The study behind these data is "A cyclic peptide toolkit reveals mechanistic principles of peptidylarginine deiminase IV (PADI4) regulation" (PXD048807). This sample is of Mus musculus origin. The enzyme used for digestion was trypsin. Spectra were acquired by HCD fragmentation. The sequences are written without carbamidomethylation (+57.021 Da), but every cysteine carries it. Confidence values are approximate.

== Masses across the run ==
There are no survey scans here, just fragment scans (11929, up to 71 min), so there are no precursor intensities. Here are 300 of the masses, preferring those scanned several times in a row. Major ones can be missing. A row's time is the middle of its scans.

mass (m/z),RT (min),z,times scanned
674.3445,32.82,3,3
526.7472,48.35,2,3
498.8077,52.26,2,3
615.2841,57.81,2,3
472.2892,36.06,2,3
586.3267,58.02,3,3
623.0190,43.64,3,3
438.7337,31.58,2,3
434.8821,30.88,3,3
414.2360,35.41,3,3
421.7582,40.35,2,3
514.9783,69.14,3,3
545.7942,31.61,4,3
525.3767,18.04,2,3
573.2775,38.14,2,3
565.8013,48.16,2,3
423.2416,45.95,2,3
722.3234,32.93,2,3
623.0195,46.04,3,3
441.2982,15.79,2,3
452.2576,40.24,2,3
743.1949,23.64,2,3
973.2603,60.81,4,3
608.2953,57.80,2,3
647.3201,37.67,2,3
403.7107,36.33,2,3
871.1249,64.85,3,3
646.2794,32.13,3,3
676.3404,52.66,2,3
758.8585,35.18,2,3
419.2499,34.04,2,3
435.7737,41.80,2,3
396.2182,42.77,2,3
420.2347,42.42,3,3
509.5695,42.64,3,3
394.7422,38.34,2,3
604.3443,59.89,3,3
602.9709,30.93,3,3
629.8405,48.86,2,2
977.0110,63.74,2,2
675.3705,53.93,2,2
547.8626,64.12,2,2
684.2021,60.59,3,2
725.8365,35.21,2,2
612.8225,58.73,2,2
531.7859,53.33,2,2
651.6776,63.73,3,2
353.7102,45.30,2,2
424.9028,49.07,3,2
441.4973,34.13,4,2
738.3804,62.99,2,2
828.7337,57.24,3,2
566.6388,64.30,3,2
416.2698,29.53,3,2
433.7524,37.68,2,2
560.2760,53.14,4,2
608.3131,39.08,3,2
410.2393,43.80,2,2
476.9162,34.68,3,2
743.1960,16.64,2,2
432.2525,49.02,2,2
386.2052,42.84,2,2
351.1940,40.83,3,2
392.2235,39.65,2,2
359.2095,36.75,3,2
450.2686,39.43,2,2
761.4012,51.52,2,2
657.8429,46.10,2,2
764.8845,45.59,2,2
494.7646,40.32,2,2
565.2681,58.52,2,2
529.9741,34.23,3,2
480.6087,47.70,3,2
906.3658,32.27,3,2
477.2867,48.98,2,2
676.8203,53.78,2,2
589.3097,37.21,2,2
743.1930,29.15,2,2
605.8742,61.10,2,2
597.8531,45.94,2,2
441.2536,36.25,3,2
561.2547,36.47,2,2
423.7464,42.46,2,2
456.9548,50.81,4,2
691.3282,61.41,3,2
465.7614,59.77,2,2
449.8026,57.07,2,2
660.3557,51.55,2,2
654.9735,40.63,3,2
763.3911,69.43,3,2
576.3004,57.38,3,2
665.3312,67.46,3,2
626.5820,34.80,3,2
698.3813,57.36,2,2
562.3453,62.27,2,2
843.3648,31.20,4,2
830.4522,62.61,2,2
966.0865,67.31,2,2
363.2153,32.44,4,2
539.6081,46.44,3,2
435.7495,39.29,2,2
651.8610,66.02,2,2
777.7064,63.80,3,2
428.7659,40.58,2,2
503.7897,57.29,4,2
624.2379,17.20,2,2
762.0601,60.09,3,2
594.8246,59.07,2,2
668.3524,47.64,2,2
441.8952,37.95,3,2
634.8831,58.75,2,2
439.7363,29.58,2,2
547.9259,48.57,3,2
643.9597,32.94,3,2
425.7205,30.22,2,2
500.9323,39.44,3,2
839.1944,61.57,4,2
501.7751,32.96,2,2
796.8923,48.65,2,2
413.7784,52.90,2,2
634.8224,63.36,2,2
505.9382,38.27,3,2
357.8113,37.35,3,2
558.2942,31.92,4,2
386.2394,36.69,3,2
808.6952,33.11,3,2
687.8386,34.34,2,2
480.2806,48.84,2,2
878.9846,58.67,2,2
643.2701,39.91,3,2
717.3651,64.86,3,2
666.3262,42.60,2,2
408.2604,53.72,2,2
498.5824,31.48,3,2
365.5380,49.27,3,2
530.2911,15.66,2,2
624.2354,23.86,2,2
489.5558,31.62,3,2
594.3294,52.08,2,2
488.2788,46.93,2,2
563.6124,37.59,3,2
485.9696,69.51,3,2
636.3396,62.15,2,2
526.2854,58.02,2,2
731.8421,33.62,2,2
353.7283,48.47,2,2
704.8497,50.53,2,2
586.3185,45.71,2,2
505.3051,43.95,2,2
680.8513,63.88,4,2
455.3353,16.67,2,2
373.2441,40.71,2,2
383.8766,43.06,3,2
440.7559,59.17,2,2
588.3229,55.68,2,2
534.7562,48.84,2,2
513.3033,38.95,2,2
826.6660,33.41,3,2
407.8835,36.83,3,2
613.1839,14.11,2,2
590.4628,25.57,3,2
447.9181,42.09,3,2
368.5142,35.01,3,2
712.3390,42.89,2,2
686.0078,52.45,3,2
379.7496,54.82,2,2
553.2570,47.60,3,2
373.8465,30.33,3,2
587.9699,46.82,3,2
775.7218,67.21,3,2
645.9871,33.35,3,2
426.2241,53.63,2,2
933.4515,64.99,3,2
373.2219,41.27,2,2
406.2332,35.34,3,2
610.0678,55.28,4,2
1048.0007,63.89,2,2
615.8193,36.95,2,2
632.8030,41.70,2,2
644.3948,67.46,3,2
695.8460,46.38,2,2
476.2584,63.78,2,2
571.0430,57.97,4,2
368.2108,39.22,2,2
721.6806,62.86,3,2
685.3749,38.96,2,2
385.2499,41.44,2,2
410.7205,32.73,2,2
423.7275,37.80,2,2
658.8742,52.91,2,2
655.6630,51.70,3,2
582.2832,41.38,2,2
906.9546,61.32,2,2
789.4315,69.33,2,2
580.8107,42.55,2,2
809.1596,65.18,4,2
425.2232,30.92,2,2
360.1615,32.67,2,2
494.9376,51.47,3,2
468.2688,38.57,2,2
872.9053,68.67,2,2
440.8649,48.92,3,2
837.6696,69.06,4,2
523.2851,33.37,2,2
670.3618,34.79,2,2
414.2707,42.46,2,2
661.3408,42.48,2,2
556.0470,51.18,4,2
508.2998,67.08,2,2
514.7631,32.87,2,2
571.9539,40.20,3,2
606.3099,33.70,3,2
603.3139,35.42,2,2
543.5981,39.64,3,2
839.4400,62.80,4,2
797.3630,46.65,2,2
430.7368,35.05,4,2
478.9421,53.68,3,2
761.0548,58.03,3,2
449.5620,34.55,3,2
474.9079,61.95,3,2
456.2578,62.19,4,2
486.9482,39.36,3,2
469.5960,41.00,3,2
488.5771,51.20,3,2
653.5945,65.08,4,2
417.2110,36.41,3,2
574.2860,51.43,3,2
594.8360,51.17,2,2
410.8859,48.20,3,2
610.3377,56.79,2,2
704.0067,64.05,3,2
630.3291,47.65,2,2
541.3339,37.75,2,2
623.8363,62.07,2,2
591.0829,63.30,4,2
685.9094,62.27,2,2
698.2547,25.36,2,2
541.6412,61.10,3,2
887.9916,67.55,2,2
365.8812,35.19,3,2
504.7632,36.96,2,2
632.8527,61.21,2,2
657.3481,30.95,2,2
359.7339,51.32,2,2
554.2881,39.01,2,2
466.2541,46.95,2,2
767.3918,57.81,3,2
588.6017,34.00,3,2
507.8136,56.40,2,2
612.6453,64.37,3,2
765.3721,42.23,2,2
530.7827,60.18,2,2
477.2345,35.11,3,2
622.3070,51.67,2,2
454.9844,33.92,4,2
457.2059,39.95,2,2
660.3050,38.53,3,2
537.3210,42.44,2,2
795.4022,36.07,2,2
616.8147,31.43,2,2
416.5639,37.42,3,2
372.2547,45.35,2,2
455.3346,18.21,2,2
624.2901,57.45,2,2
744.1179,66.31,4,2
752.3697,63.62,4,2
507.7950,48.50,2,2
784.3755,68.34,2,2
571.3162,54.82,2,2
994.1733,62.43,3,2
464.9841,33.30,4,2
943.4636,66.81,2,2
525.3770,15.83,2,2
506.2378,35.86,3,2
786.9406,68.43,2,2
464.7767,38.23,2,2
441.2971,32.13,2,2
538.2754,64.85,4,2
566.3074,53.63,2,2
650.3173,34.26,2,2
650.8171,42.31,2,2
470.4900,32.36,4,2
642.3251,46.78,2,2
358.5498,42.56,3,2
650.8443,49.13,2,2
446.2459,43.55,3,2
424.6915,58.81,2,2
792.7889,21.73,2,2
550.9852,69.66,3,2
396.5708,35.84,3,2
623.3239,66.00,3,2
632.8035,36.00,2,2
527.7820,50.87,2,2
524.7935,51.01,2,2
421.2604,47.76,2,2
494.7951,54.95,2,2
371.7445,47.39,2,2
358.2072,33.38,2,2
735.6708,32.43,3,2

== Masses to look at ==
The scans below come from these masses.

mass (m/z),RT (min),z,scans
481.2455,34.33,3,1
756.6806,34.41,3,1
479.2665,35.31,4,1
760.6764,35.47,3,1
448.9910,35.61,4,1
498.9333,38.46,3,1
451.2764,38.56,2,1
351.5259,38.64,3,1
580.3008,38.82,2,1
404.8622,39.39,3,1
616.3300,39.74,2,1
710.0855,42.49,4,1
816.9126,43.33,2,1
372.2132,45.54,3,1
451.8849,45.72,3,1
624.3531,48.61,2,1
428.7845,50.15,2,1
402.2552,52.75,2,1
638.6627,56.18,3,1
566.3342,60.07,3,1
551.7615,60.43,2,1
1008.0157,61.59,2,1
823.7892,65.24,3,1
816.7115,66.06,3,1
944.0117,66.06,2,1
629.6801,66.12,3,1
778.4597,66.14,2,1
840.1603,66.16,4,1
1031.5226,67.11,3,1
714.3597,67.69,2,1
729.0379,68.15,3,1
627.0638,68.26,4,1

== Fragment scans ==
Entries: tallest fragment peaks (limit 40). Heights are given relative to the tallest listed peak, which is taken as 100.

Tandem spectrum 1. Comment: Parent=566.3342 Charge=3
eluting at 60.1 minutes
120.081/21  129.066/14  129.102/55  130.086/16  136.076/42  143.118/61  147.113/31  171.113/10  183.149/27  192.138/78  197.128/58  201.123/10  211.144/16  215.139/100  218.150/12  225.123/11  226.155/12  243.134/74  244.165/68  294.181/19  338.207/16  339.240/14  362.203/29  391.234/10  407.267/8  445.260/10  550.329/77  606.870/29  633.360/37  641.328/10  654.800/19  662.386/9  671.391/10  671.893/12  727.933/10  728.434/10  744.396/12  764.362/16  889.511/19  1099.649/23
Possible identities:
1. EIIELPLKQPELFK, 99%
Labelled peaks:
- a2, 215.14
- y9^2, 550.33
- b2, 243.13
- y1-H2O, 129.10
- y5, 633.36
- y1, 147.11
- y10^2, 606.87
- internal-LP-CO, 183.15
- y9, 1099.65
- Imm-F, 120.08
- y7, 889.51
- y2, 294.18
- internal-LP, 211.14
- b3-H2O, 338.21
- y1-NH3, 130.09
- internal-PLK, 339.24
- y11^2 M+1, 671.89
- y6-NH3, 744.40
- b2-H2O, 225.12
- y11^2, 671.39
- y12^2 M+1, 728.43
- y12^2, 727.93
- y7^2, 445.26
- y11-H2O^2, 662.39
- y3, 407.27

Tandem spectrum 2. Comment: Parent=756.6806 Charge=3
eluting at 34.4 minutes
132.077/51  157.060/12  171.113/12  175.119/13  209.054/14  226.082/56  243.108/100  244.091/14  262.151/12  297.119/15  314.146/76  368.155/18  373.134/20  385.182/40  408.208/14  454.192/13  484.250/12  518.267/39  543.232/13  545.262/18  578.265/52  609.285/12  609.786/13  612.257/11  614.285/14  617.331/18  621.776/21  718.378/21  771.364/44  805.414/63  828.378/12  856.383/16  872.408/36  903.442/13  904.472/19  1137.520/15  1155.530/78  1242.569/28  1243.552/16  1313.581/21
Possible identities:
1. NQAAVEAGDVASPADTPEHSSSK, 99%
Labelled peaks:
- b2, 243.11
- y11, 1155.53
- b3, 314.15
- b2-NH3, 226.08
- y11^2, 578.27
- y7, 771.36
- b4, 385.18
- y8, 872.41
- y12, 1242.57
- y13, 1313.58
- y12^2, 621.78
- internal-EAGD, 373.13
- y5, 545.26
- b4-NH3, 368.16
- b9, 856.38
- b3-NH3, 297.12
- y11-H2O, 1137.52
- y4, 408.21
- internal-AGD, 244.09
- internal-AV, 171.11
- b5, 484.25
- y17^2, 828.38

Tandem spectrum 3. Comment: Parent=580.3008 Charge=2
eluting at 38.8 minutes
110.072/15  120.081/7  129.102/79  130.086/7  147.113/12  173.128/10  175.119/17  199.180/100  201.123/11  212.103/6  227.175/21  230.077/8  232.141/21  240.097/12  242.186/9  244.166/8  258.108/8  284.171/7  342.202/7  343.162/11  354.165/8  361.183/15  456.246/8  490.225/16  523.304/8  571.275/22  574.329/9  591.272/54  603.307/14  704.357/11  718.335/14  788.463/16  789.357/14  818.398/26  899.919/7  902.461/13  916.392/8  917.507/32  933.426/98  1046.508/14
Possible identities:
1. IIDNITEEGR, 99%
Labelled peaks:
- a2, 199.18
- y8, 933.43
- y5, 591.27
- y7, 818.40
- b2, 227.18
- y2, 232.14
- y1, 175.12
- y4, 490.23
- y3, 361.18
- y9, 1046.51
- y6, 704.36
- internal-IDN, 343.16
- y8-NH3, 916.39
- b4, 456.25
- internal-DN, 230.08
- b3, 342.20

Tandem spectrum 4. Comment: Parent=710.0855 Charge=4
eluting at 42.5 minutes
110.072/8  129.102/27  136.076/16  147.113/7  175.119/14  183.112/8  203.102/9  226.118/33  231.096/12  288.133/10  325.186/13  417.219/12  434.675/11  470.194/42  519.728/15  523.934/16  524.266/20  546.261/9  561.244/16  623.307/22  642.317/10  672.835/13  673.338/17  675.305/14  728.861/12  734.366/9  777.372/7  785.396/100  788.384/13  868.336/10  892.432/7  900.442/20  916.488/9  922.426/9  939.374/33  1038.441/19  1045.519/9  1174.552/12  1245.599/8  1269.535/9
Possible identities:
1. KGHEEN[Deamidated]GDAVTEPQVAEEKIEEANGR, 85%
Labelled peaks:
- y14^2, 785.40
- b9^2, 470.19
- b9, 939.37
- internal-PQ, 226.12
- y11^2, 623.31
- y14^3 M+1, 524.27
- y16^2, 900.44
- b10, 1038.44
- y12^2 M+1, 673.34
- b11-H2O^2, 561.24
- y14^3, 523.93
- b10^2, 519.73
- y1, 175.12
- y6, 675.31
- y12^2, 672.84
- internal-PQV, 325.19
- y7, 788.38
- y10, 1174.55
- y4, 417.22
- internal-TE, 231.10
- b8^2, 434.68
- b8, 868.34
- y5, 546.26
- internal-TE-CO, 203.10
- y9, 1045.52
- y8, 916.49
- y11, 1245.60
- Imm-H, 110.07

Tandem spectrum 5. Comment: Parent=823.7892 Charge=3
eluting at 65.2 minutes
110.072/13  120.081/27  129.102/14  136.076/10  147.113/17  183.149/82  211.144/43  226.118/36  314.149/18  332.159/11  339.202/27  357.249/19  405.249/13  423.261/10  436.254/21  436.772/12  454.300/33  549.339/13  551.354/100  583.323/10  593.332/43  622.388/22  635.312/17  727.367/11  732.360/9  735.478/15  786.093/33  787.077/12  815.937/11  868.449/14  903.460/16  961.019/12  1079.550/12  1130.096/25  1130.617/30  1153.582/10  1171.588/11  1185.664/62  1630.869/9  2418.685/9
Possible identities:
1. LPPQLFGSPFSLPSEHLAPPPLK, 99%
Labelled peaks:
- y5, 551.35
- a2, 183.15
- y11, 1185.66
- y11^2, 593.33
- b2, 211.14
- internal-PQ, 226.12
- y22^3, 786.09
- y4, 454.30
- Imm-F, 120.08
- internal-PQL, 339.20
- y21^2, 1130.10
- y6, 622.39
- b4, 436.25
- y3, 357.25
- internal-SPF-H2O, 314.15
- internal-PSEHLA, 635.31
- y1, 147.11
- y7, 735.48
- y1-H2O, 129.10
- internal-PPPL, 405.25
- Imm-H, 110.07
- b5, 549.34
- y8^2, 436.77
- y18^2, 961.02
- internal-SPF, 332.16
- internal-PPQLF, 583.32

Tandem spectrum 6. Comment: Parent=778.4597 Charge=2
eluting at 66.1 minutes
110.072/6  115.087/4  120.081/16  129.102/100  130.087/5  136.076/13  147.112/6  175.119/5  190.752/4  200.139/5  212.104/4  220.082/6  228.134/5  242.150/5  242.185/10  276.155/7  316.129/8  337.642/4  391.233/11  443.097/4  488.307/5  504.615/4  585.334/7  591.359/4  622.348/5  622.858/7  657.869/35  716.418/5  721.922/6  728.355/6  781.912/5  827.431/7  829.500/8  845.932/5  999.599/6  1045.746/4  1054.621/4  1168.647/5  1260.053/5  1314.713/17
Possible identities:
1. LKPW[Dioxidation]GLLEVLVEK, 85%
Labelled peaks:
- y1-H2O, 129.10
- y11^2, 657.87
- y11, 1314.71
- b2, 242.19
- y7, 829.50
- y2, 276.16
- internal-PW[Dioxidation]GLLE, 728.36
- y9, 999.60
- y1, 147.11
- y12^2, 721.92
- y6, 716.42
- y1-NH3, 130.09
- y4, 488.31

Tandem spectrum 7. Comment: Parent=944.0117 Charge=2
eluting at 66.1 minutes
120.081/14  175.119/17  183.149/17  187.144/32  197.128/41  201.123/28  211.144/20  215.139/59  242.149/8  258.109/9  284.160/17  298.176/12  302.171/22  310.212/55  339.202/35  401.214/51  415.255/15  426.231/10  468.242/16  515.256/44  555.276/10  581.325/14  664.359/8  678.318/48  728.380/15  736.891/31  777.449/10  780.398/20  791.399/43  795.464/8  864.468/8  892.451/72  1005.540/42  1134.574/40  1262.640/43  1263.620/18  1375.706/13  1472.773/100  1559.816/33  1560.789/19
Possible identities:
1. ITISPLQELTLYNPER, 99%
Labelled peaks:
- y12, 1472.77
- y7, 892.45
- b2, 215.14
- b3-H2O, 310.21
- y3, 401.21
- y5, 678.32
- y4, 515.26
- y10, 1262.64
- y6, 791.40
- y8, 1005.54
- b2-H2O, 197.13
- y9, 1134.57
- internal-PLQ, 339.20
- y13, 1559.82
- a2, 187.14
- y12^2, 736.89
- internal-IS, 201.12
- internal-TIS, 302.17
- y13^2, 780.40
- internal-PL, 211.14
- y1, 175.12
- internal-PL-CO, 183.15
- internal-TIS-H2O, 284.16
- internal-PLQE, 468.24
- b4, 415.26
- y12-NH3^2, 728.38
- internal-PLQEL, 581.33
- y11, 1375.71
- internal-ISP, 298.18
- internal-SPLQ, 426.23
- internal-QE, 258.11
- b8-H2O, 864.47
- internal-LQ, 242.15

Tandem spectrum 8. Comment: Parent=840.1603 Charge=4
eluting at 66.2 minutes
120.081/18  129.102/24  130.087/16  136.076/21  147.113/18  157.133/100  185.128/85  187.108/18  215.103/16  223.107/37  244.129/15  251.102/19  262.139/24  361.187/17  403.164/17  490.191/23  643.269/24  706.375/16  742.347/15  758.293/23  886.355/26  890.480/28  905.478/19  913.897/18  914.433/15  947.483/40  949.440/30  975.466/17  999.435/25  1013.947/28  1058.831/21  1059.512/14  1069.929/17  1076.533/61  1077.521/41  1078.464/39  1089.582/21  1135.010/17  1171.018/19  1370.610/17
Possible identities:
1. LASYLDKVQALEEANNDLENKIQDW[Dioxidation]YDK, 85%
Labelled peaks:
- a2, 157.13
- b2, 185.13
- y17^2, 1078.46
- internal-SY-CO, 223.11
- y15^2, 949.44
- y16^2, 1013.95
- b8, 890.48
- y6, 886.36
- y7, 999.44
- y2, 262.14
- y1-H2O, 129.10
- y4, 643.27
- y5, 758.29
- Imm-Y, 136.08
- b10, 1089.58
- internal-SY, 251.10
- y1, 147.11
- y14^2, 913.90
- y18^2, 1135.01
- y10, 1370.61
- y1-NH3, 130.09
- y11^2, 742.35
- y2-H2O, 244.13

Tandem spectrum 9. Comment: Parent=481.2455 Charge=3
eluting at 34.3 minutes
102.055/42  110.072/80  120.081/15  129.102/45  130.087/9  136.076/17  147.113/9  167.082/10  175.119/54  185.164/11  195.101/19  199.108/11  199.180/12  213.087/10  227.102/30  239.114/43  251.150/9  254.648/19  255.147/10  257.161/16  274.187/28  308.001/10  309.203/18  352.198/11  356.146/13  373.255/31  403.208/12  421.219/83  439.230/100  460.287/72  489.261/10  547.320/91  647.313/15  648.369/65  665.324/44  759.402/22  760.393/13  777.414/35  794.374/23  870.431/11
Possible identities:
1. HTLSPEETSSVVR, 99%
Labelled peaks:
- b4, 439.23
- y5, 547.32
- b4-H2O, 421.22
- Imm-H, 110.07
- y4, 460.29
- y6, 648.37
- y1, 175.12
- b6, 665.32
- b2, 239.11
- Imm-E, 102.06
- y7, 777.41
- y3, 373.26
- internal-PE, 227.10
- y2, 274.19
- b7, 794.37
- y7-H2O, 759.40
- y2-NH3, 257.16
- b6-H2O, 647.31
- internal-PEE, 356.15
- b3, 352.20
- internal-PE-CO, 199.11

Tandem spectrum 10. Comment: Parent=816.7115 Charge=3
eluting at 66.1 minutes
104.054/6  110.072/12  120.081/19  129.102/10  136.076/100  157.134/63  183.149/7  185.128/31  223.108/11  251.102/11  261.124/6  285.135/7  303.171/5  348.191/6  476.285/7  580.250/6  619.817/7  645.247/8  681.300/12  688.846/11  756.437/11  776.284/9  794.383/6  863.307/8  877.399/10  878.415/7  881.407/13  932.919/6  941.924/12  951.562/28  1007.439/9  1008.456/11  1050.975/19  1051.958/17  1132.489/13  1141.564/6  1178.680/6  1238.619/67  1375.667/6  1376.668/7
Possible identities:
1. ALYSMECAFHPLFSLTSGTCR, 99%
Labelled peaks:
- Imm-Y, 136.08
- y11, 1238.62
- a2, 157.13
- b2, 185.13
- y18^2, 1050.98
- Imm-F, 120.08
- y8, 881.41
- y19^2, 1132.49
- y16^2, 941.92
- Imm-H, 110.07
- y6, 681.30
- internal-YS, 251.10
- internal-YS-CO, 223.11
- y15^2, 877.40
- y17^2, 1007.44
- y12 M+1, 1376.67
- internal-FH, 285.14
- y11^2, 619.82
- b3, 348.19
- y7, 794.38
- y5, 580.25
- y16-H2O^2, 932.92
- Imm-M, 104.05
- y12, 1375.67
- y10, 1141.56

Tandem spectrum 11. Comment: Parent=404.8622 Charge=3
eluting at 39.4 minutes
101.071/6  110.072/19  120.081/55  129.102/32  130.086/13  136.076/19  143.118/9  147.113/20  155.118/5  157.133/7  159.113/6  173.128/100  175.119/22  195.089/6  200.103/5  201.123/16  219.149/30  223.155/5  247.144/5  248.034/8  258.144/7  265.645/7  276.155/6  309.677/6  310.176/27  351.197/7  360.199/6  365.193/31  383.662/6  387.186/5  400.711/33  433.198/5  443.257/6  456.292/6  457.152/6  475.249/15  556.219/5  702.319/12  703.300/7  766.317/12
Possible identities:
1. SLFVGHM[Oxidation]DYK, 99%
Labelled peaks:
- a2, 173.13
- Imm-F, 120.08
- y1-H2O, 129.10
- internal-FV-CO, 219.15
- y2, 310.18
- y1, 147.11
- Imm-H, 110.07
- Imm-Y, 136.08
- b2, 201.12
- y1-NH3, 130.09
- y6-CH4SO, 702.32
- y6, 766.32
- y6^2, 383.66
- internal-GH, 195.09
- internal-GHM[Oxidation]D, 457.15
- y7^2, 433.20
- internal-FV, 247.14

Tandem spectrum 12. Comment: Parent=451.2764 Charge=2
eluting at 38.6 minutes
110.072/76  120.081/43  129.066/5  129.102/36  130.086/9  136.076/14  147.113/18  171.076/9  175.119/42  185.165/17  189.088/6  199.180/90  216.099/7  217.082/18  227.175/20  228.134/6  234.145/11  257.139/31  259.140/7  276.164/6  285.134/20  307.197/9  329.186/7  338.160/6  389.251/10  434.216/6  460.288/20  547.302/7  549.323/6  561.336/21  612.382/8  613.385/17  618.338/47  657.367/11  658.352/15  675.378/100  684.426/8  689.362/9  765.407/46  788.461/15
Possible identities:
1. LLNTAITR, 99%
Labelled peaks:
- y6, 675.38
- a2, 199.18
- y1, 175.12
- y5, 561.34
- b2, 227.18
- y4, 460.29
- y7, 788.46
- y6-NH3, 658.35
- y6-H2O, 657.37
- y3, 389.25
- internal-NT, 216.10
- y6-H2O^2, 329.19
- y2-NH3, 259.14
- internal-LN, 228.13
- y2, 276.16

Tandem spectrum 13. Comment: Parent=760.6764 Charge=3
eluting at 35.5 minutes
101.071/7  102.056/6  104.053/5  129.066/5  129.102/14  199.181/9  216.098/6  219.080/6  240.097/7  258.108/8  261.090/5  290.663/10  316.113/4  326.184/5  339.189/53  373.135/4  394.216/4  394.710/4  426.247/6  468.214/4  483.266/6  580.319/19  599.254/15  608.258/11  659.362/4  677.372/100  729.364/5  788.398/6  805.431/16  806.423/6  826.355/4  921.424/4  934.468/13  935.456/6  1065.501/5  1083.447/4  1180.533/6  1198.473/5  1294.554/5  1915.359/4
Possible identities:
1. QSKPEDSAGAEDMEQPPGPGPR, 90%
Labelled peaks:
- y7, 677.37
- y7^2, 339.19
- y6, 580.32
- y8, 805.43
- b12-H2O^2, 599.25
- y9, 934.47
- b12^2, 608.26
- y6^2, 290.66
- internal-EQ, 258.11
- internal-EQ-H2O, 240.10
- a1, 101.07
- y4, 426.25
- b2, 216.10
- y5, 483.27
- Imm-E, 102.06
- y11, 1180.53
- y8-NH3, 788.40
- Imm-M, 104.05
- internal-AG, 129.07
- b12-NH3, 1198.47
- internal-ME, 261.09
- b3-H2O, 326.18
- internal-AED, 316.11
- b8-NH3, 826.36
- b11-NH3, 1083.45
- y8-NH3^2, 394.71
- internal-GAED, 373.14

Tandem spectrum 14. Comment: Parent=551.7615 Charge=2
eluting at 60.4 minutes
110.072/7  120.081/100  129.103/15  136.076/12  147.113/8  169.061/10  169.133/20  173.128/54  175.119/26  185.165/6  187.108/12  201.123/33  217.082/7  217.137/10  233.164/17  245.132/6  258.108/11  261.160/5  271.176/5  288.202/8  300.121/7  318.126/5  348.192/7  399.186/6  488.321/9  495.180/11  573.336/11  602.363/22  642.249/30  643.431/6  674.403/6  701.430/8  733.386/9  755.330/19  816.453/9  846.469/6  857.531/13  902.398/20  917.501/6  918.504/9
Possible identities:
1. SLFLFCCR, 99%
Labelled peaks:
- Imm-F, 120.08
- a2, 173.13
- b2, 201.12
- y4, 642.25
- y1, 175.12
- y6, 902.40
- y5, 755.33
- internal-LF-CO, 233.16
- y3, 495.18
- b3, 348.19
- internal-LF, 261.16
- y2-NH3, 318.13
Probable second peptide in the scan: VSETVAFTDVNSILR (3+), giving b2 187.11, y2 288.20, y4 488.32, y5 602.36, y6 701.43, y7 816.45, y8 917.50

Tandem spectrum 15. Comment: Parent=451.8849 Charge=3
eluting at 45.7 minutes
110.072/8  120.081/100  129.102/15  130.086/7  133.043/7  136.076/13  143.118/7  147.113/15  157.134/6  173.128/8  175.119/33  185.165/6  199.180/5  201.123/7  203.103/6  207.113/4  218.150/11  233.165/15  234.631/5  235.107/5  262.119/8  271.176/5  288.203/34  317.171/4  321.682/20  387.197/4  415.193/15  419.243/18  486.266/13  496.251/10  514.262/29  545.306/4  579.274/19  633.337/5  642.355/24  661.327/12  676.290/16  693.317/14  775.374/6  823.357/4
Possible identities:
1. EREVFNCMLR, 99%
Labelled peaks:
- Imm-F, 120.08
- y2, 288.20
- y1, 175.12
- b4, 514.26
- y4, 579.27
- y3, 419.24
- y5-NH3, 676.29
- b3, 415.19
- y5, 693.32
- a4, 486.27
- b5, 661.33
- b4-H2O, 496.25
- internal-FN, 262.12
- Imm-C(cam), 133.04
- b6, 775.37
- y2-NH3, 271.18
- a5, 633.34
- y6-NH3, 823.36
- a3, 387.20

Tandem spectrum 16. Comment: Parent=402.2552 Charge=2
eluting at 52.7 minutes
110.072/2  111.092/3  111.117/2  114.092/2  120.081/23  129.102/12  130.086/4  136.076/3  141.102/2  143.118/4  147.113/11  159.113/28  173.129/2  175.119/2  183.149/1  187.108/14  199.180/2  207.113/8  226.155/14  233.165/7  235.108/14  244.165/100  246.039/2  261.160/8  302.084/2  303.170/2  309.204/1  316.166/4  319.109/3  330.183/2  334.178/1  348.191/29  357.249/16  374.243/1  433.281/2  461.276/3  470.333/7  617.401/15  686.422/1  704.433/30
Possible identities:
1. VSFLLPK, 99%
Labelled peaks:
- y2, 244.17
- y6, 704.43
- internal-SFL, 348.19
- a2, 159.11
- Imm-F, 120.08
- y3, 357.25
- y5, 617.40
- y2-H2O, 226.16
- b2, 187.11
- internal-SF, 235.11
- y1-H2O, 129.10
- y1, 147.11
- internal-FL, 261.16
- internal-SF-CO, 207.11
- y4, 470.33
- internal-FL-CO, 233.17
- b3-H2O, 316.17
- y1-NH3, 130.09
- internal-SFLL, 461.28
- internal-SFL-H2O, 330.18
- b3, 334.18
- y6-H2O, 686.42
- y5^2, 309.20
- internal-FLL, 374.24

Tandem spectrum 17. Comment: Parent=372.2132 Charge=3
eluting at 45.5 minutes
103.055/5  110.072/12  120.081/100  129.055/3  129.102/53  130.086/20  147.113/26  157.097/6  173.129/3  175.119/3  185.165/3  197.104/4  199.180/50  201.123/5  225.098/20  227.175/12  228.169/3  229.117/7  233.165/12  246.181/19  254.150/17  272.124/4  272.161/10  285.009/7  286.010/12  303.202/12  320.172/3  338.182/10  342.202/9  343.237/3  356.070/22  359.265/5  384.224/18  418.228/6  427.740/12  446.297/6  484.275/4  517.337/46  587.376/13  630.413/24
Possible identities:
1. FLSHLVDGVK, 99%
Labelled peaks:
- Imm-F, 120.08
- y1-H2O, 129.10
- y1, 147.11
- y1-NH3, 130.09
- y2, 246.18
- y7^2, 384.22
- y3, 303.20
- y8^2, 427.74
- Imm-H, 110.07
- a2, 233.17
- internal-LSH, 338.18
- y4, 418.23
- internal-VDG, 272.12
- internal-LSH-H2O, 320.17
- y2-H2O, 228.17

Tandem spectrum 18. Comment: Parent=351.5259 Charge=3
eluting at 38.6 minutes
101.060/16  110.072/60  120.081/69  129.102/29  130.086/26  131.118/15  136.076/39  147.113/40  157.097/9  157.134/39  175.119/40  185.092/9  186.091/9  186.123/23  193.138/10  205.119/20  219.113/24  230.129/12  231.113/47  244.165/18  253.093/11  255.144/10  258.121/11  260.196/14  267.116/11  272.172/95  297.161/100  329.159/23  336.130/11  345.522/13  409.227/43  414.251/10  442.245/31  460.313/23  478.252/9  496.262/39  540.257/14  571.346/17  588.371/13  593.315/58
Possible identities:
1. QFAIPSHPR, 99%
Labelled peaks:
- y5^2, 297.16
- y2, 272.17
- Imm-F, 120.08
- Imm-H, 110.07
- y5, 593.32
- y3, 409.23
- y1, 175.12
- y4, 496.26
- b4-H2O, 442.25
- internal-FA, 219.11
- b3-H2O, 329.16
- y3^2, 205.12
- precursor-H2O^3, 345.52
- b2-H2O, 258.12
- y2-NH3, 255.14
- y4-H2O, 478.25
- internal-PS-CO, 157.10
- internal-PS, 185.09

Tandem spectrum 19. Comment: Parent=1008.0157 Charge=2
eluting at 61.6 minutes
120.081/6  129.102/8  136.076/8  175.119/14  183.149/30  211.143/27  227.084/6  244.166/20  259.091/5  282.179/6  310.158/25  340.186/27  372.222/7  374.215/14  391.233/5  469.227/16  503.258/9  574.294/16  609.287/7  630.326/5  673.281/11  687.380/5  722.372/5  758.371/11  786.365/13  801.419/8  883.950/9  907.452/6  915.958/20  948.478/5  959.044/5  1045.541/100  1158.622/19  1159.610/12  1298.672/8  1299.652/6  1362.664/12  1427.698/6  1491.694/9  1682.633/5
Possible identities:
1. IAPLEEGM[Oxidation]LPFNLAEAQR, 99%
Labelled peaks:
- y9, 1045.54
- internal-PL-CO, 183.15
- internal-PLE, 340.19
- internal-PL, 211.14
- y16^2, 915.96
- y10, 1158.62
- y5, 574.29
- internal-PLEE, 469.23
- y1, 175.12
- y3, 374.22
- y12, 1362.66
- internal-PLEEGM[Oxidation], 673.28
- y4, 503.26
- y7, 801.42
- Imm-F, 120.08
- y16-NH3^2, 907.45
- b3, 282.18
- y8, 948.48
- y6, 687.38
- internal-EE, 259.09

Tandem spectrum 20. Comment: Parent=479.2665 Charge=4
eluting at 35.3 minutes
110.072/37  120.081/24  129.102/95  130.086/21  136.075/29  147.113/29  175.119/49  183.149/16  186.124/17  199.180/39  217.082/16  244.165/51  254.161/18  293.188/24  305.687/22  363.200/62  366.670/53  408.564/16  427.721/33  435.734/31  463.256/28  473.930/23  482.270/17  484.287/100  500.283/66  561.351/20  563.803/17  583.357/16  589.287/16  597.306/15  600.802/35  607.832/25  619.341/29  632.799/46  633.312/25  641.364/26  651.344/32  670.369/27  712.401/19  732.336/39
Possible identities:
1. LRETISAQM[Oxidation]VKPSVNPK, 90%
Labelled peaks:
- y1-H2O, 129.10
- b4, 500.28
- y2, 244.17
- y12^2, 651.34
- y1, 147.11
- y6, 641.36
- y11^2, 607.83
- y1-NH3, 130.09
- y10-NH3^2, 563.80
- b4-H2O, 482.27

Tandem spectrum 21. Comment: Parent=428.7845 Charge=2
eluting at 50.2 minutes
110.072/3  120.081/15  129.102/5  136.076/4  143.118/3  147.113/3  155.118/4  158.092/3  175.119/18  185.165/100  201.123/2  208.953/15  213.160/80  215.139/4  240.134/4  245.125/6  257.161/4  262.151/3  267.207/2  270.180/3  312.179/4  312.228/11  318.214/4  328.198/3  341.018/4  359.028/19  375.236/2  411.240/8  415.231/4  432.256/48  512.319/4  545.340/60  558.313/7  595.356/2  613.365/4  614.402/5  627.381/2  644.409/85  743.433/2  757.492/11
Possible identities:
1. VLVIGLSR, 99%
Labelled peaks:
- a2, 185.17
- y6, 644.41
- b2, 213.16
- y5, 545.34
- y4, 432.26
- y1, 175.12
- b3, 312.23
- y7, 757.49
- y2-NH3, 245.13
- y4-NH3, 415.23
- internal-VIG, 270.18
- y2, 262.15
- y1-NH3, 158.09
- y3, 375.24
- y6-NH3, 627.38
- internal-LS, 201.12

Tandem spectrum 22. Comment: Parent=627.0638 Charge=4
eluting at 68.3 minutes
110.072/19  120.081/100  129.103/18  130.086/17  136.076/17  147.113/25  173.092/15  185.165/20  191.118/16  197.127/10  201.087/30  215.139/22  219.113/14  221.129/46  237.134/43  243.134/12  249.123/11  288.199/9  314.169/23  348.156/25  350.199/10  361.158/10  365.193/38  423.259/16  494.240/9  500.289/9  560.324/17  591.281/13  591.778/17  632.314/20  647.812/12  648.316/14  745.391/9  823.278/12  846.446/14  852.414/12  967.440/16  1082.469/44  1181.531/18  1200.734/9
Possible identities:
1. VHQPSTLTFAELVDDYEHYIK, 99%
Labelled peaks:
- Imm-F, 120.08
- internal-TF-CO, 221.13
- y8, 1082.47
- b2, 237.13
- b3, 365.19
- internal-AE, 201.09
- y1, 147.11
- internal-FAE, 348.16
- internal-AEL, 314.17
- internal-TL, 215.14
- b6-H2O, 632.31
- Imm-H, 110.07
- y9, 1181.53
- y1-H2O, 129.10
- y1-NH3, 130.09
- y9^2 M+1, 591.78
- Imm-Y, 136.08
- y4, 560.32
- y3, 423.26
- internal-FA-CO, 191.12
- y7, 967.44
- internal-AE-CO, 173.09
- y10^2 M+1, 648.32
- internal-FA, 219.11
- b8-H2O, 846.45
- y9^2, 591.28
- internal-EL, 243.13
- y10^2, 647.81
- y6, 852.41
- internal-TF, 249.12
- internal-TL-H2O, 197.13
- b7-H2O, 745.39

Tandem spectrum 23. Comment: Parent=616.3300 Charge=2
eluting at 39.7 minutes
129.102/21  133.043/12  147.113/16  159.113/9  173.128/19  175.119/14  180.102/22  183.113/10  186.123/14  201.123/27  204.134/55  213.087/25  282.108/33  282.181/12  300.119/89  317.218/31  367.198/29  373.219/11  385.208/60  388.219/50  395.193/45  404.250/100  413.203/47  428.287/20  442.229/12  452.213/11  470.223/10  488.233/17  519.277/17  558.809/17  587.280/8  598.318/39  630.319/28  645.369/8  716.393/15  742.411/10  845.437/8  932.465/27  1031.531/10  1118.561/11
Possible identities:
1. ISVSESLQPSGK, 99%
Labelled peaks:
- y2, 204.13
- y4, 388.22
- b2, 201.12
- y9, 932.47
- y1-H2O, 129.10
- a2, 173.13
- y1, 147.11
- y2-H2O, 186.12
- b3-H2O, 282.18
- y11, 1118.56
- y10, 1031.53
- b2-H2O, 183.11
- y8, 845.44

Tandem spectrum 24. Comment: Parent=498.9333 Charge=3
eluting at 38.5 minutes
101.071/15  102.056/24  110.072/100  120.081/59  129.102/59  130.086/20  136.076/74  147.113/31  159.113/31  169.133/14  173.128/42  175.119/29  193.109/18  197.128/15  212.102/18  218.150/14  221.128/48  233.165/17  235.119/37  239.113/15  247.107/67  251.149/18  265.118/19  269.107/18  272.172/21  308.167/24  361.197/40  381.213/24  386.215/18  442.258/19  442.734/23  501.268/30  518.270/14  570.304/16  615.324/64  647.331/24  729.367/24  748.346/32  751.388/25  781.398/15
Possible identities:
1. LFHTAPNVPHYAK, 99%
Labelled peaks:
- Imm-H, 110.07
- Imm-Y, 136.08
- y5, 615.32
- y1-H2O, 129.10
- Imm-F, 120.08
- y1, 147.11
- y3, 381.21
- y5^2, 308.17
- y1-NH3, 130.09
- a2, 233.17
- b5, 570.30
- b7, 781.40
- y2, 218.15
- y4, 518.27

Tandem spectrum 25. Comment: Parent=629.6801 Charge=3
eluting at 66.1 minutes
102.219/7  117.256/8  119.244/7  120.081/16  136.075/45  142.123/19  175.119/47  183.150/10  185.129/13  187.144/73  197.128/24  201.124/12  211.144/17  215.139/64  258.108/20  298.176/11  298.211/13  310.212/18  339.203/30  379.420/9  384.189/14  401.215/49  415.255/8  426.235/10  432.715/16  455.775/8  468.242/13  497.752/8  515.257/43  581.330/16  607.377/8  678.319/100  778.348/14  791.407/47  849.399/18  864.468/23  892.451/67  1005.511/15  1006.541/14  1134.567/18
The same neutral mass as scan 7, at another charge and at about the same time. The peaks in common include that scan's b4, y1, y3, y4, y5, y6, y7 and y9.
Possible identities:
1. ITISPLQELTLYNPER, 99%
Labelled peaks:
- y5, 678.32
- a2, 187.14
- y7, 892.45
- b2, 215.14
- y3, 401.22
- y6, 791.41
- y1, 175.12
- Imm-Y, 136.08
- y4, 515.26
- internal-PLQ, 339.20
- b2-H2O, 197.13
- internal-QE, 258.11
- b3-H2O, 310.21
- y9, 1134.57
- internal-PL, 211.14
- internal-PLQEL, 581.33
- y3-NH3, 384.19
- internal-IS, 201.12
- internal-ISP, 298.18
- internal-SPLQ, 426.24
- internal-PL-CO, 183.15
- b6-H2O, 607.38
- b4, 415.26

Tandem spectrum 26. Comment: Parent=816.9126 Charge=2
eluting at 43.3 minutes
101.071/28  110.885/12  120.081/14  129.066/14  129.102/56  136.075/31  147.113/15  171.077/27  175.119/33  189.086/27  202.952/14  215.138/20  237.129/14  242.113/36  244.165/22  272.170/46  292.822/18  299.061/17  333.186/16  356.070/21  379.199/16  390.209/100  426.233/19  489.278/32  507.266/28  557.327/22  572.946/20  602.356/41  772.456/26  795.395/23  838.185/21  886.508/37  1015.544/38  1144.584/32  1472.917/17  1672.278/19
Possible identities:
1. STATQEENGLLVGGTR, 99%
Labelled peaks:
- y4, 390.21
- y6, 602.36
- y10, 1015.54
- y9, 886.51
- b3-H2O, 242.11
- y1, 175.12
- y11, 1144.58
- y5, 489.28
- Imm-Q, 101.07
- b2-H2O, 171.08
- b2, 189.09
- y8, 772.46
- y3, 333.19

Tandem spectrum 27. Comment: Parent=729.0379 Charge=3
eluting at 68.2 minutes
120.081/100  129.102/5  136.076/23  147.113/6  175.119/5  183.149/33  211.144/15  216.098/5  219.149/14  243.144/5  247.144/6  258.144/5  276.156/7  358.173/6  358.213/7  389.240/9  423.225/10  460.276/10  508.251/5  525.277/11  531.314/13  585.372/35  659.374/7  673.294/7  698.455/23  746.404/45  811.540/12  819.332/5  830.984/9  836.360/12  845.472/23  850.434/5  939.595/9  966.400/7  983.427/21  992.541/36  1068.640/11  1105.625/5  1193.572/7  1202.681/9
Possible identities:
1. LGVENCYFPIFVSQAALEK, 99%
Labelled peaks:
- Imm-F, 120.08
- y7, 746.40
- y9, 992.54
- internal-PI-CO, 183.15
- y8, 845.47
- Imm-Y, 136.08
- b8, 983.43
- internal-PI, 211.14
- internal-FV-CO, 219.15
- y5, 531.31
- b7, 836.36
- y4, 460.28
- y11, 1202.68
- y3, 389.24
- b8-NH3, 966.40
- y6, 659.37
- internal-FPI, 358.21
- b6, 673.29
- y2, 276.16
- b10, 1193.57
- y1, 147.11
- internal-FV, 247.14
- internal-SQAA, 358.17
- b7-NH3, 819.33
- internal-SQ, 216.10
- y1-H2O, 129.10
- y2-H2O, 258.14
- y10, 1105.63

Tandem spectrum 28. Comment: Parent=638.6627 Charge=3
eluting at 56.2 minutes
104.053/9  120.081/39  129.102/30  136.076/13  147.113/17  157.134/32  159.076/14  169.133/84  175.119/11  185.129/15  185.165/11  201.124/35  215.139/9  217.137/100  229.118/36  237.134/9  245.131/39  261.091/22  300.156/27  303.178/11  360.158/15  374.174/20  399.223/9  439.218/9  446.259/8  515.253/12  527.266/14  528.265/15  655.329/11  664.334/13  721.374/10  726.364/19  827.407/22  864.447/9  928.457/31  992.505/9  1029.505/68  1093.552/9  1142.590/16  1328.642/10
Possible identities:
1. IMEVIDAITTTAQSHQR, 99%
Labelled peaks:
- a2, 217.14
- y9, 1029.51
- b2, 245.13
- internal-EV, 229.12
- internal-EV-CO, 201.12
- internal-AI-CO, 157.13
- y8, 928.46
- internal-IDA, 300.16
- internal-ME, 261.09
- y7, 827.41
- b3, 374.17
- y6, 726.36
- y10, 1142.59
- internal-AI, 185.13
- internal-MEV, 360.16
- y4, 527.27
- y9^2, 515.25
- y1, 175.12
- y5, 655.33
- y2, 303.18
- y12, 1328.64
- y13^2, 721.37
- internal-VIDA, 399.22
- internal-IT, 215.14
- Imm-M, 104.05

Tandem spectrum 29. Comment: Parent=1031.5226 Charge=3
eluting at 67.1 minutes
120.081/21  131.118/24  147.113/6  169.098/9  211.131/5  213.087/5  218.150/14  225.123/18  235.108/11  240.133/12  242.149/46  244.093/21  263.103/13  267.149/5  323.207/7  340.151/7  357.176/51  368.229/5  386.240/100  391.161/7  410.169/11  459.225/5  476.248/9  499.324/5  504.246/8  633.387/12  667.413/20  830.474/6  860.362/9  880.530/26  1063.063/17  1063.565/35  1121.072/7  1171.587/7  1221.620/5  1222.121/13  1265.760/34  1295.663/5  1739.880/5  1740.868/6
Possible identities:
1. LQDFFTTDPDLEEFEPPKLYPAIPAAK, 90%
Labelled peaks:
- y4, 386.24
- b3, 357.18
- b2, 242.15
- y19^2 M+1, 1063.57
- y12, 1265.76
- Imm-F, 120.08
- internal-QD, 244.09
- y7, 667.41
- b2-NH3, 225.12
- y19^2, 1063.06
- y2, 218.15
- y22^2 M+1, 1222.12
- internal-DF, 263.10
- y12^2, 633.39
- internal-PAA, 240.13
- internal-DF-CO, 235.11
- internal-DFF, 410.17
- a4, 476.25
- internal-PA, 169.10
- b4, 504.25
- internal-PPK, 323.21
- internal-QDF, 391.16
- b3-NH3, 340.15
- y8, 830.47
- y1, 147.11
- y5, 499.32
- internal-DP, 213.09
- y4-H2O, 368.23
- y22^2, 1221.62

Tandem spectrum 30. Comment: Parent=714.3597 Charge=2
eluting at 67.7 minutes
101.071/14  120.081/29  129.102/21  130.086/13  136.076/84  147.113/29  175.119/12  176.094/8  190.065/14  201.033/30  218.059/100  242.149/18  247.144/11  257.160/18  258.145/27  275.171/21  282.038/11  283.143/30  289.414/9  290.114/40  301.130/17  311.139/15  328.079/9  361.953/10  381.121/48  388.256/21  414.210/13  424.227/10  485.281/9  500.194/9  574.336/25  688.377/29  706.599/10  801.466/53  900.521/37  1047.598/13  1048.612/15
Possible identities:
1. GCYFVLNWLQK, 99%
Labelled peaks:
- b2, 218.06
- Imm-Y, 136.08
- y6, 801.47
- b3, 381.12
- y7, 900.52
- internal-YF-CO, 283.14
- Imm-F, 120.08
- y5, 688.38
- y1, 147.11
- y2-NH3, 258.15
- y4, 574.34
- y3, 388.26
- y2, 275.17
- y1-H2O, 129.10
- internal-LQ, 242.15
- y2-H2O, 257.16
- internal-NW, 301.13
- internal-YF, 311.14
- a2, 190.07
- Imm-Q, 101.07
- internal-LNW, 414.21
- y8, 1047.60
- y1-NH3, 130.09
- internal-FV, 247.14

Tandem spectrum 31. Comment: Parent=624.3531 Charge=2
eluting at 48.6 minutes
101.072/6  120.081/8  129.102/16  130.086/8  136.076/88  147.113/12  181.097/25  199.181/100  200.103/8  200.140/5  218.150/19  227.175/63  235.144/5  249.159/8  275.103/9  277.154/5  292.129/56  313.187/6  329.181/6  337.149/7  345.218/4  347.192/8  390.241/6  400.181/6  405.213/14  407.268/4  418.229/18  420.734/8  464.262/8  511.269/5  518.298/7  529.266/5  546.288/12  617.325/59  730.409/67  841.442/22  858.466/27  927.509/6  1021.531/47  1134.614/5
Possible identities:
1. LLYQIAQAEAK, 99%
Labelled peaks:
- a2, 199.18
- Imm-Y, 136.08
- y7, 730.41
- b2, 227.18
- y6, 617.33
- internal-YQ, 292.13
- y9, 1021.53
- y8, 858.47
- y8-NH3, 841.44
- y2, 218.15
- y4, 418.23
- y1-H2O, 129.10
- internal-LYQ, 405.21
- y1, 147.11
- y5, 546.29
- internal-LY-CO, 249.16
- y8-H2O^2, 420.73
- y3, 347.19
- internal-AQ, 200.10
- y1-NH3, 130.09
- b4, 518.30
- Imm-Q, 101.07
- internal-QIA, 313.19
- b3, 390.24
- y3-H2O, 329.18
- internal-AQAE, 400.18
- y5-NH3, 529.27
- y10, 1134.61
- y2-H2O, 200.14
- y9^2, 511.27
- internal-LY, 277.15

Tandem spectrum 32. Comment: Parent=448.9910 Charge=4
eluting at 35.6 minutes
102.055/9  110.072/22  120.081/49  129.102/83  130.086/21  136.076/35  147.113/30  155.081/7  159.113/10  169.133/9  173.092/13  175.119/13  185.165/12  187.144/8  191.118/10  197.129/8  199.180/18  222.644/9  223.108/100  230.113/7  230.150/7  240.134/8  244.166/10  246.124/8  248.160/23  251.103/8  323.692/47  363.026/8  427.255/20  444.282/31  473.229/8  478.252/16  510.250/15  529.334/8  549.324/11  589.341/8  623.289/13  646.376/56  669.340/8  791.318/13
Possible identities:
1. LITQTFNHHNQLAQK, 65%
Labelled peaks:
- y1-H2O, 129.10
- Imm-F, 120.08
- y1, 147.11
- Imm-H, 110.07
- y1-NH3, 130.09
- a2, 199.18
- b8^2, 478.25
- y11^2, 669.34
- y4^2, 230.15

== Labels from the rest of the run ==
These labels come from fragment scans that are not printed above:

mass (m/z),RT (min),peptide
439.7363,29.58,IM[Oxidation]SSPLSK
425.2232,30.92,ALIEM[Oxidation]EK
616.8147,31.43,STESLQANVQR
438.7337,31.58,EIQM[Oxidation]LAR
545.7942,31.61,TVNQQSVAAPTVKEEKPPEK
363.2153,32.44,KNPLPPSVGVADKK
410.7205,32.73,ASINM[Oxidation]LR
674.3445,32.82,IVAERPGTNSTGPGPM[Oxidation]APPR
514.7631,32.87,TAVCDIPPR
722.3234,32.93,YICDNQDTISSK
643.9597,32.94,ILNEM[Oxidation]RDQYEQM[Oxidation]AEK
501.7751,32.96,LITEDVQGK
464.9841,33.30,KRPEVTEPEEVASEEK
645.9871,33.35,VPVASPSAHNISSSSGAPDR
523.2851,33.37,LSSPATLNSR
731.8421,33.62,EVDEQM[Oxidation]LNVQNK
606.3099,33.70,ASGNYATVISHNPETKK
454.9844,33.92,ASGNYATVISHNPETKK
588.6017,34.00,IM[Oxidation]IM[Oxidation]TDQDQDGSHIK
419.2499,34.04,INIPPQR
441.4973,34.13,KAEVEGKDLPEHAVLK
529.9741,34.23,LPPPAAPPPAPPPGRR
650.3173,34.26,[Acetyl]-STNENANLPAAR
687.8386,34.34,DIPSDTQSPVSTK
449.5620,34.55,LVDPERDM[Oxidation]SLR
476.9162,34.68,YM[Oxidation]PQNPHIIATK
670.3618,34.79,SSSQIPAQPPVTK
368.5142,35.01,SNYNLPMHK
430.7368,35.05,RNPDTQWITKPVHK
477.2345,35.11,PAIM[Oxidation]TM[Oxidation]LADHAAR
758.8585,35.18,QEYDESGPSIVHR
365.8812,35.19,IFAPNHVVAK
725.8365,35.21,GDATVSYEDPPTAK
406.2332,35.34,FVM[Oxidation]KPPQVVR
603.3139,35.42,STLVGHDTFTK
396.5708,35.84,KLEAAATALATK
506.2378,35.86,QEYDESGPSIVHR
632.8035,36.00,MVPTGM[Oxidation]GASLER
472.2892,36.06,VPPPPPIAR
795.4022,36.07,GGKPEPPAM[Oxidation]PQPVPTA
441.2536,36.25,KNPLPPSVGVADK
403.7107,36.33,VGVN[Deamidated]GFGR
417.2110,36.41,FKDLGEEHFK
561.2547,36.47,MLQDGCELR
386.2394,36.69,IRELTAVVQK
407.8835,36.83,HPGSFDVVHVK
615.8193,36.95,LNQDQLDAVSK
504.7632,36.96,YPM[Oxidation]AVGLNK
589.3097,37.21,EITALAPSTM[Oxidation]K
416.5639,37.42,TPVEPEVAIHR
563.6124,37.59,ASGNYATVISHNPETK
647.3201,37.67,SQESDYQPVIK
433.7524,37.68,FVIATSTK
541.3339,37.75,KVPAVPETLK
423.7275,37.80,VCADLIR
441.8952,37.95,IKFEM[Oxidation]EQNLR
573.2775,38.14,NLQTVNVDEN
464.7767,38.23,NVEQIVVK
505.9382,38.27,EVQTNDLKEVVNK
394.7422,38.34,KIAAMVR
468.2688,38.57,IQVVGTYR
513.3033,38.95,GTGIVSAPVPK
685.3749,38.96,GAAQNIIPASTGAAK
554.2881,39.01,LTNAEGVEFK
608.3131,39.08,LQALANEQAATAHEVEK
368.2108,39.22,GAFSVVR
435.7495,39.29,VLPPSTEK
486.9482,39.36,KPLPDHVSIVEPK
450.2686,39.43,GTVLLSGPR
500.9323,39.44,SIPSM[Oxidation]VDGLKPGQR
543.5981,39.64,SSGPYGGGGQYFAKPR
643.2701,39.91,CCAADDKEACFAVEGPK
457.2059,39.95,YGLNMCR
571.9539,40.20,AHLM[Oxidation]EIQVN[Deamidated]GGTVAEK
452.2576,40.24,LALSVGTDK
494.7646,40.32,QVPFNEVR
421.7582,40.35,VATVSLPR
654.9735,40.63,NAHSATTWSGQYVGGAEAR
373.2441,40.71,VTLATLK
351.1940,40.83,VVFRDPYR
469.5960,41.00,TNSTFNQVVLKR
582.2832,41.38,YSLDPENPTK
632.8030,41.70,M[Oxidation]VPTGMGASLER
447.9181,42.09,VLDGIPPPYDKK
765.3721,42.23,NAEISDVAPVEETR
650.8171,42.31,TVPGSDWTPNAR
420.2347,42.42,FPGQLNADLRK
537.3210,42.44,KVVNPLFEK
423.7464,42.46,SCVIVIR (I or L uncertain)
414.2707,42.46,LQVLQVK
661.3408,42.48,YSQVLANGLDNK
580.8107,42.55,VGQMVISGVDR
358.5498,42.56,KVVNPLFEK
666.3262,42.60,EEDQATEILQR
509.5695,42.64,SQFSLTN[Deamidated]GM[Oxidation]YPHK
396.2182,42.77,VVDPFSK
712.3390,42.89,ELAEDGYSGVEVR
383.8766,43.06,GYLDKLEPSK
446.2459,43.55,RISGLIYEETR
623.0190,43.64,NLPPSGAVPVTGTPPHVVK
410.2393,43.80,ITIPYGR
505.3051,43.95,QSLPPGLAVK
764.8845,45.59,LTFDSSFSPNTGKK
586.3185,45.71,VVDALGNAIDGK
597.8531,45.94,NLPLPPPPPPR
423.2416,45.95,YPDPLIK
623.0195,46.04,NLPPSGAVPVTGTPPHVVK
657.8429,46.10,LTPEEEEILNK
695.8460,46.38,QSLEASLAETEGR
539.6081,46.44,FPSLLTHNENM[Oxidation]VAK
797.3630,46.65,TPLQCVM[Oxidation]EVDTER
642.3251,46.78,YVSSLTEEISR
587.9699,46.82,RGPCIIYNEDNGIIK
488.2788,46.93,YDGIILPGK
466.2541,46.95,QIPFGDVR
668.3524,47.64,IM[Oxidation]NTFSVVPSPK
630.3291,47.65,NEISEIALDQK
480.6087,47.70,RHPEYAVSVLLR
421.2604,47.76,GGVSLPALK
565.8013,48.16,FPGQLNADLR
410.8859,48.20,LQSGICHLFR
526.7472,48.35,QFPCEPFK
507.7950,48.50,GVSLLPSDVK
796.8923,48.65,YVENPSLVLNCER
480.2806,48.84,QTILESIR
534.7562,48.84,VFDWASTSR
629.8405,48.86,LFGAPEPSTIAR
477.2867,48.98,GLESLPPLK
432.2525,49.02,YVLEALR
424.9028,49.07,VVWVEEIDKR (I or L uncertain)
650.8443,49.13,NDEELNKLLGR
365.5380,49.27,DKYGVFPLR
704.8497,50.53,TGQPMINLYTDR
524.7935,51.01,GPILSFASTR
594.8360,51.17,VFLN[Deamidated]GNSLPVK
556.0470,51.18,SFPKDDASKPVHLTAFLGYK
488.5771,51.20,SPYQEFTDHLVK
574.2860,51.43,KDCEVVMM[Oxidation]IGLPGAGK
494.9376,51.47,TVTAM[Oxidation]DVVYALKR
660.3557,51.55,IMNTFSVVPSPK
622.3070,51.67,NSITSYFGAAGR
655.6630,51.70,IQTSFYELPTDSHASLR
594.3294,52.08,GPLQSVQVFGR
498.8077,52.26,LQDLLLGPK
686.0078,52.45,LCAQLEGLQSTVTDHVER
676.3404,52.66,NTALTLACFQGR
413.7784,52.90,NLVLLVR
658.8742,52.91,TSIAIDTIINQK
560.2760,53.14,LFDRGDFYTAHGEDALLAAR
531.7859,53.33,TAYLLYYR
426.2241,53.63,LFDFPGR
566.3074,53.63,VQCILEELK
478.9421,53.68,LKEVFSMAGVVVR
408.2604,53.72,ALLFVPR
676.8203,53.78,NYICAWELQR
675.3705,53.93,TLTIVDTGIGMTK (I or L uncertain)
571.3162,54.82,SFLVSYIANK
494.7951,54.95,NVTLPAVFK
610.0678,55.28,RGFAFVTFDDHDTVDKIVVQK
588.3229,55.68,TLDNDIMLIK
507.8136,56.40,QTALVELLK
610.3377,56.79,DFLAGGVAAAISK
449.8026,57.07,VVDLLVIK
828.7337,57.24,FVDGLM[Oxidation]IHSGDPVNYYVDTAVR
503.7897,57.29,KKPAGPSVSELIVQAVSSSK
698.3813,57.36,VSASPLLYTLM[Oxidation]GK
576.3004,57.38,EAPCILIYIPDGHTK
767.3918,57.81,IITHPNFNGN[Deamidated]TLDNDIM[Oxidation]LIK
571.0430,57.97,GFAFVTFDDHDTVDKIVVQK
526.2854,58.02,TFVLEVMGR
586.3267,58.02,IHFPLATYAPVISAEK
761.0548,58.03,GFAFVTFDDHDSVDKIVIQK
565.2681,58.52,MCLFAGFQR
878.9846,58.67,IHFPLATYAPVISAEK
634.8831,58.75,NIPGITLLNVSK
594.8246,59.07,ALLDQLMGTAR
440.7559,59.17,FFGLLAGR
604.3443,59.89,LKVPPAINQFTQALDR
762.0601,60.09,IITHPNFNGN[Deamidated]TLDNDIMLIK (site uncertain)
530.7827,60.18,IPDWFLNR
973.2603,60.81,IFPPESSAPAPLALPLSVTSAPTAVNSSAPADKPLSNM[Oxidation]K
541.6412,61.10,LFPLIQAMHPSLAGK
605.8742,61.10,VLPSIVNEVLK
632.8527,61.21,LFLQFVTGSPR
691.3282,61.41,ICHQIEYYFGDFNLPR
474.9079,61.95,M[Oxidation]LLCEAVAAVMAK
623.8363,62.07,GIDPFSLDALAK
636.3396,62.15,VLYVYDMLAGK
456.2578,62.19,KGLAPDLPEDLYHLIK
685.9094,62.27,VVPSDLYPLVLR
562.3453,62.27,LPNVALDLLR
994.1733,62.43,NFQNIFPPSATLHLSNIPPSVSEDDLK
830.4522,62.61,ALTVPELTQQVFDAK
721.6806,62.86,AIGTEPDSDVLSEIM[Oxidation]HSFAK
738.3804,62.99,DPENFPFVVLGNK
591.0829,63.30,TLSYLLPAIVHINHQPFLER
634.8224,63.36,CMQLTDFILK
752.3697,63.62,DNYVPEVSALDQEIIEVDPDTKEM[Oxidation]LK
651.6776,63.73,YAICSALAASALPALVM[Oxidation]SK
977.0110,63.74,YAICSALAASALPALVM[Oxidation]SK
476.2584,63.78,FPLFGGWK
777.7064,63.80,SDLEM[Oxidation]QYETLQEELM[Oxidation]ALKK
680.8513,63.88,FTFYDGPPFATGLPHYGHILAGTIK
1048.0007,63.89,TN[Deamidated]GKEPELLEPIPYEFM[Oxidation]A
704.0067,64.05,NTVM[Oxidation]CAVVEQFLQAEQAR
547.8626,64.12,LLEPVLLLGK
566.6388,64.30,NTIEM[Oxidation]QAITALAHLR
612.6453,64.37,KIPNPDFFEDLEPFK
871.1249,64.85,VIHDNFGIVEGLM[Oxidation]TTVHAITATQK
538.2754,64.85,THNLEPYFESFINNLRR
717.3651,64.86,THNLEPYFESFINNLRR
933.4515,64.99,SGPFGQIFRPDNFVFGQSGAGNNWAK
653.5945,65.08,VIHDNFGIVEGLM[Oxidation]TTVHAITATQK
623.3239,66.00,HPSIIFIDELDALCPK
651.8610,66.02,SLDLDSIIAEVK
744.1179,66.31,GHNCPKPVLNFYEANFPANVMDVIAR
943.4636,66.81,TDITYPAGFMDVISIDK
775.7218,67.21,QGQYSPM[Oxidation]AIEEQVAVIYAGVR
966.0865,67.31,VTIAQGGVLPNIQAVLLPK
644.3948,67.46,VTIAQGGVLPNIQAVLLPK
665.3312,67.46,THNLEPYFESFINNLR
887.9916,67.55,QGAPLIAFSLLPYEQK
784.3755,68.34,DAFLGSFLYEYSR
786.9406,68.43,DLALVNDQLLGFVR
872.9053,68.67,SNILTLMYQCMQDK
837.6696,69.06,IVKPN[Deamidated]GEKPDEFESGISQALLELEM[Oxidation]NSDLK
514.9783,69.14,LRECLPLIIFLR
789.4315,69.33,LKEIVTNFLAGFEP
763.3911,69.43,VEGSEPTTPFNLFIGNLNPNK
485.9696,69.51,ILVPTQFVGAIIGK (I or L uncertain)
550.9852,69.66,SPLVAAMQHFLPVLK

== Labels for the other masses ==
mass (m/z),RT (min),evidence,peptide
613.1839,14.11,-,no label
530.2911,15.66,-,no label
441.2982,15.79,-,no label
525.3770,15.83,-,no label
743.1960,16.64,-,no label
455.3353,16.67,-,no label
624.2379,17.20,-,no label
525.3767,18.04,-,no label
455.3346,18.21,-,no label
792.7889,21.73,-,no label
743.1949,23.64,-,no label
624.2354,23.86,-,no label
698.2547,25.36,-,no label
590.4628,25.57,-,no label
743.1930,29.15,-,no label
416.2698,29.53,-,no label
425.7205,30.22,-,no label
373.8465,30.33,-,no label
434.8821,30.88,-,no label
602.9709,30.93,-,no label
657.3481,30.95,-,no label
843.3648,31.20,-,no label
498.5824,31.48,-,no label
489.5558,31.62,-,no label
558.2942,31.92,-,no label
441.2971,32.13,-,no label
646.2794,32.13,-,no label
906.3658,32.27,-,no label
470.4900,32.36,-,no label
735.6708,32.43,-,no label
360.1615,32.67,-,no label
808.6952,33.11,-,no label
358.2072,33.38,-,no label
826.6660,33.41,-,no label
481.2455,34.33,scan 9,HTLSPEETSSVVR
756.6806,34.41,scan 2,NQAAVEAGDVASPADTPEHSSSK
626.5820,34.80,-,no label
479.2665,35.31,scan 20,LRETISAQM[Oxidation]VKPSVNPK
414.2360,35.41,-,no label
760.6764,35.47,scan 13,QSKPEDSAGAEDMEQPPGPGPR
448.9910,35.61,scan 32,LITQTFNHHNQLAQK (uncertain)
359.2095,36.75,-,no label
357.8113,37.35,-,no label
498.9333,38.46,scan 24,LFHTAPNVPHYAK
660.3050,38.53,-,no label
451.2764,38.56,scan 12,LLNTAITR
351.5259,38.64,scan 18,QFAIPSHPR
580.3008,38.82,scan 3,IIDNITEEGR
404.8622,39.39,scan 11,SLFVGHM[Oxidation]DYK
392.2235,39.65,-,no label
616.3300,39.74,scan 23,ISVSESLQPSGK
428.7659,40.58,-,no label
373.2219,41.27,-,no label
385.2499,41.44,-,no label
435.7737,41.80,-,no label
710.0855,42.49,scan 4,KGHEEN[Deamidated]GDAVTEPQVAEEKIEEANGR
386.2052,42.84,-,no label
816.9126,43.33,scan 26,STATQEENGLLVGGTR
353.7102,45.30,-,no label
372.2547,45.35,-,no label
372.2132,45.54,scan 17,FLSHLVDGVK
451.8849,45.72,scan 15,EREVFNCMLR
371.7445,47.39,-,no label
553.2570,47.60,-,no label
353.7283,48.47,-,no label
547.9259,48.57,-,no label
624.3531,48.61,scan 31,LLYQIAQAEAK
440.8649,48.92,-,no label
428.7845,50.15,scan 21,VLVIGLSR
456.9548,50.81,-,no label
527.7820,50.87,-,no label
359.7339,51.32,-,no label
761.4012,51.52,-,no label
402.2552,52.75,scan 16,VSFLLPK
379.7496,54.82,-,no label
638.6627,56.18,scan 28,IMEVIDAITTTAQSHQR
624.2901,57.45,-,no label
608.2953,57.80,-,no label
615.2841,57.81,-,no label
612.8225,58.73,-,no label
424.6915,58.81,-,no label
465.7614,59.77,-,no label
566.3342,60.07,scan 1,EIIELPLKQPELFK
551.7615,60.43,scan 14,SLFLFCCR
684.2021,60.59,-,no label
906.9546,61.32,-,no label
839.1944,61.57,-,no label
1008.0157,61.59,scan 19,IAPLEEGM[Oxidation]LPFNLAEAQR
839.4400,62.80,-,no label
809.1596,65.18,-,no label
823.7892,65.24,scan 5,LPPQLFGSPFSLPSEHLAPPPLK
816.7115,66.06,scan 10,ALYSMECAFHPLFSLTSGTCR
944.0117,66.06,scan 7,ITISPLQELTLYNPER
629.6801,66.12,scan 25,ITISPLQELTLYNPER
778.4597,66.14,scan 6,LKPW[Dioxidation]GLLEVLVEK
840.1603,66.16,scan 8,LASYLDKVQALEEANNDLENKIQDW[Dioxidation]YDK
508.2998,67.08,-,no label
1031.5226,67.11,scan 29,LQDFFTTDPDLEEFEPPKLYPAIPAAK
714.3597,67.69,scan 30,GCYFVLNWLQK
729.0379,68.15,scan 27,LGVENCYFPIFVSQAALEK
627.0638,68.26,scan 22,VHQPSTLTFAELVDDYEHYIK